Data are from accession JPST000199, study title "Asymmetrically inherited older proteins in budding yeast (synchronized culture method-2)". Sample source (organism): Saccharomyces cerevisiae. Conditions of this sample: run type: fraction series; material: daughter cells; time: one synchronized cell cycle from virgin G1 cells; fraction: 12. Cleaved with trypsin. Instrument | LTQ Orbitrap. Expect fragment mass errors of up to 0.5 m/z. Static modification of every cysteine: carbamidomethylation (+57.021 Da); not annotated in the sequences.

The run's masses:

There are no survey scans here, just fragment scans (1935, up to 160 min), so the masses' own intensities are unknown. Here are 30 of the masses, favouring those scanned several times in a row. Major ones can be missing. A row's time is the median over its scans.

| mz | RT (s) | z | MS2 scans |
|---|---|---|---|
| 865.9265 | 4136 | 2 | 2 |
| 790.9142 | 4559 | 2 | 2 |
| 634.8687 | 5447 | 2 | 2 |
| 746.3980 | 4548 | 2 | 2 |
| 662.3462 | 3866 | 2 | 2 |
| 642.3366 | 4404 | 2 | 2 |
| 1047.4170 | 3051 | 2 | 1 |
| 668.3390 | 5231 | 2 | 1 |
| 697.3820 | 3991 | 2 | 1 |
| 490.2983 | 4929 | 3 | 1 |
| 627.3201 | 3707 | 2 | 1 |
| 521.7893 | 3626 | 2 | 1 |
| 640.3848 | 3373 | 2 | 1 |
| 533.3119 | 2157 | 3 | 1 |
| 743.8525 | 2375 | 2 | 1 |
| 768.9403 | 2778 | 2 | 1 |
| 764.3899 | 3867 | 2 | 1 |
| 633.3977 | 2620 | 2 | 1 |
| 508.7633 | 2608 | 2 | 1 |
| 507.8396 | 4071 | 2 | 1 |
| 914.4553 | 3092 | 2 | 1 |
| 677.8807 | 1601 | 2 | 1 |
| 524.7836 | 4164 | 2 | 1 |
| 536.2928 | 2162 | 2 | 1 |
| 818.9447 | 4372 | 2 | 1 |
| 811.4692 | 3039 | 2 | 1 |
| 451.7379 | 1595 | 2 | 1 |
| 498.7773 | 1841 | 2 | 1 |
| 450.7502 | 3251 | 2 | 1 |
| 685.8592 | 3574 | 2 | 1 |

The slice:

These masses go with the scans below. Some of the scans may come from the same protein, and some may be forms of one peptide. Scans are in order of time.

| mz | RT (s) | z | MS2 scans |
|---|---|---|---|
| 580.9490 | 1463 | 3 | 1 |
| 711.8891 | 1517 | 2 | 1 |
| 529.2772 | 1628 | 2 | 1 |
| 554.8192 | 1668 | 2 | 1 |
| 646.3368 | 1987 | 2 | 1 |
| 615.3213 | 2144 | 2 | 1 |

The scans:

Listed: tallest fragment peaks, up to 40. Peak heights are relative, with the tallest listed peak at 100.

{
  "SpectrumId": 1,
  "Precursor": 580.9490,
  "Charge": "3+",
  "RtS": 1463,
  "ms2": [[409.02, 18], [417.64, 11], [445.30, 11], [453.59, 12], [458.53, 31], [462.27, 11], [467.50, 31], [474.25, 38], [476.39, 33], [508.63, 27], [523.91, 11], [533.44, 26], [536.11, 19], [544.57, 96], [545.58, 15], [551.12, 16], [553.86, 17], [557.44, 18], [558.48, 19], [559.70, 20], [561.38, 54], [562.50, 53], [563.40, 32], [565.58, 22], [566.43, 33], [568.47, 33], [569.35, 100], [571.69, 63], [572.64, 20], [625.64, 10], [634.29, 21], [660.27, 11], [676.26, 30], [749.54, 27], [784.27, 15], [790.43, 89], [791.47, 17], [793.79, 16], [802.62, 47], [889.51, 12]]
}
Assignment: HPKPFASSVNDSPSDR
Conf.: 0.90
Source protein: CCR4-NOT transcriptional complex subunit CAF120 (CAF120, P53836)
Peaks accounted for:
474.25  y4
561.38  y5
676.26  y6
790.43  y7
889.51  y8
445.30  y8(2+)
802.62  y15(2+)
476.39  b9(2+)
533.44  b10(2+)
634.29  b12(2+)
784.27  b15(2+)
791.47  y7 M+1

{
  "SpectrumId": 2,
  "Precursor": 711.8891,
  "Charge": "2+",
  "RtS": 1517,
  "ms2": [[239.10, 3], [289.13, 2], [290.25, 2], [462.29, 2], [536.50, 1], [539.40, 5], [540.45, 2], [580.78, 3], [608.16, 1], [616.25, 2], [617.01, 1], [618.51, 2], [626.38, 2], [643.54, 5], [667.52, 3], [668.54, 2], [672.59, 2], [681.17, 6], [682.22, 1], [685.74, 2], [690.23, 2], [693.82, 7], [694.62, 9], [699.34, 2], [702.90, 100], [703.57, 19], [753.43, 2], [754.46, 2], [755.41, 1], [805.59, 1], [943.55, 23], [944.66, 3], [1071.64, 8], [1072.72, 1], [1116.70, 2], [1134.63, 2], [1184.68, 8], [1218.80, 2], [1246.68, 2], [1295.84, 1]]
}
Assignment: HTIKPVESIENR
Conf.: 0.99
Source protein: Protein SGT1 (SGT1, Q08446)
Peaks accounted for:
618.51  y5
943.55  y8
1071.64  y9
1184.68  y10
643.54  y11(2+)
239.10  b2
1134.63  b10
462.29  b4-H2O
1116.70  b10-H2O
702.90  p-H2O(2+)
944.66  y8 M+1
1072.72  y9 M+1

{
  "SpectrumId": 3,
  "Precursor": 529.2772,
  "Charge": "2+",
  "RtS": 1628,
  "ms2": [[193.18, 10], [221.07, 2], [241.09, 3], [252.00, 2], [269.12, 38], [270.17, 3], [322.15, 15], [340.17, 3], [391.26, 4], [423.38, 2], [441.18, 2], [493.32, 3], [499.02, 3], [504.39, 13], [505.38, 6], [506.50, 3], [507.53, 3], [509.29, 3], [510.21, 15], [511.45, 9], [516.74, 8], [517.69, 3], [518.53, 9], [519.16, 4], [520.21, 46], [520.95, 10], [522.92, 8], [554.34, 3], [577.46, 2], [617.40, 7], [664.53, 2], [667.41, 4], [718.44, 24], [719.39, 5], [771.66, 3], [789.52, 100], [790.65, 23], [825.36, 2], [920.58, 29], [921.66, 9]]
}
Assignment: HMATIISER
Conf.: 0.99
Source protein: Proteasome chaperone 4 (POC4, Q12245)
Peaks accounted for:
391.26  y3
504.39  y4
617.40  y5
718.44  y6
789.52  y7
920.58  y8
269.12  b2
340.17  b3
441.18  b4
554.34  b5
667.41  b6
322.15  b3-H2O
423.38  b4-H2O
241.09  a2
520.21  p-H2O(2+)
719.39  y6 M+1
790.65  y7 M+1
921.66  y8 M+1

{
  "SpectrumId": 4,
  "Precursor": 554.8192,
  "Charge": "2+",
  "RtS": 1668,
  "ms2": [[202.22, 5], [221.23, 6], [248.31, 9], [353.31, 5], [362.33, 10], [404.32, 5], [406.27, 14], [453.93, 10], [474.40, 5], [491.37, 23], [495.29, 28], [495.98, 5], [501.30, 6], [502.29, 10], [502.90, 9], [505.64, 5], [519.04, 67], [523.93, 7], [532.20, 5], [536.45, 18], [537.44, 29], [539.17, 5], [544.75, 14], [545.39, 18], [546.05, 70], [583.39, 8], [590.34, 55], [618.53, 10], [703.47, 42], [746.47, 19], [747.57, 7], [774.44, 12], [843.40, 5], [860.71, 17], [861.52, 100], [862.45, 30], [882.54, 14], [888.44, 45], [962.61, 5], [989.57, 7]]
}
Assignment: LK[Label:13C(6)]DYTESLK[Label:13C(6)]
Conf.: 0.99
Source protein: Aldehyde dehydrogenase 5, mitochondrial (ALD5, P40047)
Peaks accounted for:
353.31  y3
583.39  y5
746.47  y6
861.52  y7
248.31  b2
546.05  p-H2O(2+)
747.57  y6 M+1
862.45  y7 M+1

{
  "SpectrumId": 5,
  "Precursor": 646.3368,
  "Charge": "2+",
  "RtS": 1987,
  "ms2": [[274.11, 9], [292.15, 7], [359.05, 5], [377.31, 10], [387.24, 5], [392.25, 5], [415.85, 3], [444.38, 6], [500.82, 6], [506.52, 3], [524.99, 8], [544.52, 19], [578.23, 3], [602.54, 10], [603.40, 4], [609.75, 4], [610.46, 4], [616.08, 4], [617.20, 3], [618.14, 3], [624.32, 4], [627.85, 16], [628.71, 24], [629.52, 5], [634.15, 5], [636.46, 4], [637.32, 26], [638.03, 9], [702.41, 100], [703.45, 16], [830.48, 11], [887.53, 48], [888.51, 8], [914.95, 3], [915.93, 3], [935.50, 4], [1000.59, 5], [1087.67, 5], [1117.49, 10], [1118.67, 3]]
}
Assignment: GFSIGKPVESDR
Conf.: 0.99
Source protein: Putative uncharacterized protein YHR045W (YHR045W, P38775)
Peaks accounted for:
702.41  y6
830.48  y7
415.85  y7(2+)
887.53  y8
1000.59  y9
500.82  y9(2+)
1087.67  y10
544.52  y10(2+)
292.15  b3
1117.49  b11
274.11  b3-H2O
387.24  b4-H2O
377.31  y3 or a4
637.32  p-H2O(2+)
703.45  y6 M+1
888.51  y8 M+1
1118.67  b11 M+1

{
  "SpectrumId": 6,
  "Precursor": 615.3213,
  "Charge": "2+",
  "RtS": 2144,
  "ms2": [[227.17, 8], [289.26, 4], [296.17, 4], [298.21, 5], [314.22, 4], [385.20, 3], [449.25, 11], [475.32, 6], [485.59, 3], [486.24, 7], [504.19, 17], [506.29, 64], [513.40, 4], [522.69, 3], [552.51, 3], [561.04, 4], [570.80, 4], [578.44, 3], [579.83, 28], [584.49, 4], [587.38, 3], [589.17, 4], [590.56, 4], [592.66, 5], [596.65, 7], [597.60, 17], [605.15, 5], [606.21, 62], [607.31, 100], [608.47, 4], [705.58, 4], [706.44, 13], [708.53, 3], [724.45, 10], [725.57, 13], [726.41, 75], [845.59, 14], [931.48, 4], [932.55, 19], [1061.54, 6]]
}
Assignment: unassigned

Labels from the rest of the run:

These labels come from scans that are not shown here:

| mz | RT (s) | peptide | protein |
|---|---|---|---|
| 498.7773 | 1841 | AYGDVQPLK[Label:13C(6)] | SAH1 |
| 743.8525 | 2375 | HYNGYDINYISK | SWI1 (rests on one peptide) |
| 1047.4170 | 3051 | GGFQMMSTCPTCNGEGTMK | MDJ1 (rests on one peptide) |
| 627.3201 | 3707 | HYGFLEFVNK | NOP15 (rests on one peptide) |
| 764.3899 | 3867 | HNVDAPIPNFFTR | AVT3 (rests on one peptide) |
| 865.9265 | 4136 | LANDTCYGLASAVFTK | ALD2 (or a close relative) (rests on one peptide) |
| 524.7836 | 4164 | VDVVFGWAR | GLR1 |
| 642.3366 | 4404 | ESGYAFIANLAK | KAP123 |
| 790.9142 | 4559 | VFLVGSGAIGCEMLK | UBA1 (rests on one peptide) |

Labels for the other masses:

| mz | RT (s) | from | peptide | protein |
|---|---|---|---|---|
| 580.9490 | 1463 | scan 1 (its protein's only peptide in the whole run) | HPKPFASSVNDSPSDR | CAF120 (rests on one peptide) |
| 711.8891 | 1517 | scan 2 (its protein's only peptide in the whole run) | HTIKPVESIENR | SGT1 (rests on one peptide) |
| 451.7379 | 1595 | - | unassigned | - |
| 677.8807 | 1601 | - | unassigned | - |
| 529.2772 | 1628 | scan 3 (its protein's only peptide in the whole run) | HMATIISER | POC4 (rests on one peptide) |
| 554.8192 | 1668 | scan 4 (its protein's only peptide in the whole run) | LK[Label:13C(6)]DYTESLK[Label:13C(6)] | ALD5 (rests on one peptide) |
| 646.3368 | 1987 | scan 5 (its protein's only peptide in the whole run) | GFSIGKPVESDR | YHR045W (rests on one peptide) |
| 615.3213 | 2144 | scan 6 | unassigned | - |
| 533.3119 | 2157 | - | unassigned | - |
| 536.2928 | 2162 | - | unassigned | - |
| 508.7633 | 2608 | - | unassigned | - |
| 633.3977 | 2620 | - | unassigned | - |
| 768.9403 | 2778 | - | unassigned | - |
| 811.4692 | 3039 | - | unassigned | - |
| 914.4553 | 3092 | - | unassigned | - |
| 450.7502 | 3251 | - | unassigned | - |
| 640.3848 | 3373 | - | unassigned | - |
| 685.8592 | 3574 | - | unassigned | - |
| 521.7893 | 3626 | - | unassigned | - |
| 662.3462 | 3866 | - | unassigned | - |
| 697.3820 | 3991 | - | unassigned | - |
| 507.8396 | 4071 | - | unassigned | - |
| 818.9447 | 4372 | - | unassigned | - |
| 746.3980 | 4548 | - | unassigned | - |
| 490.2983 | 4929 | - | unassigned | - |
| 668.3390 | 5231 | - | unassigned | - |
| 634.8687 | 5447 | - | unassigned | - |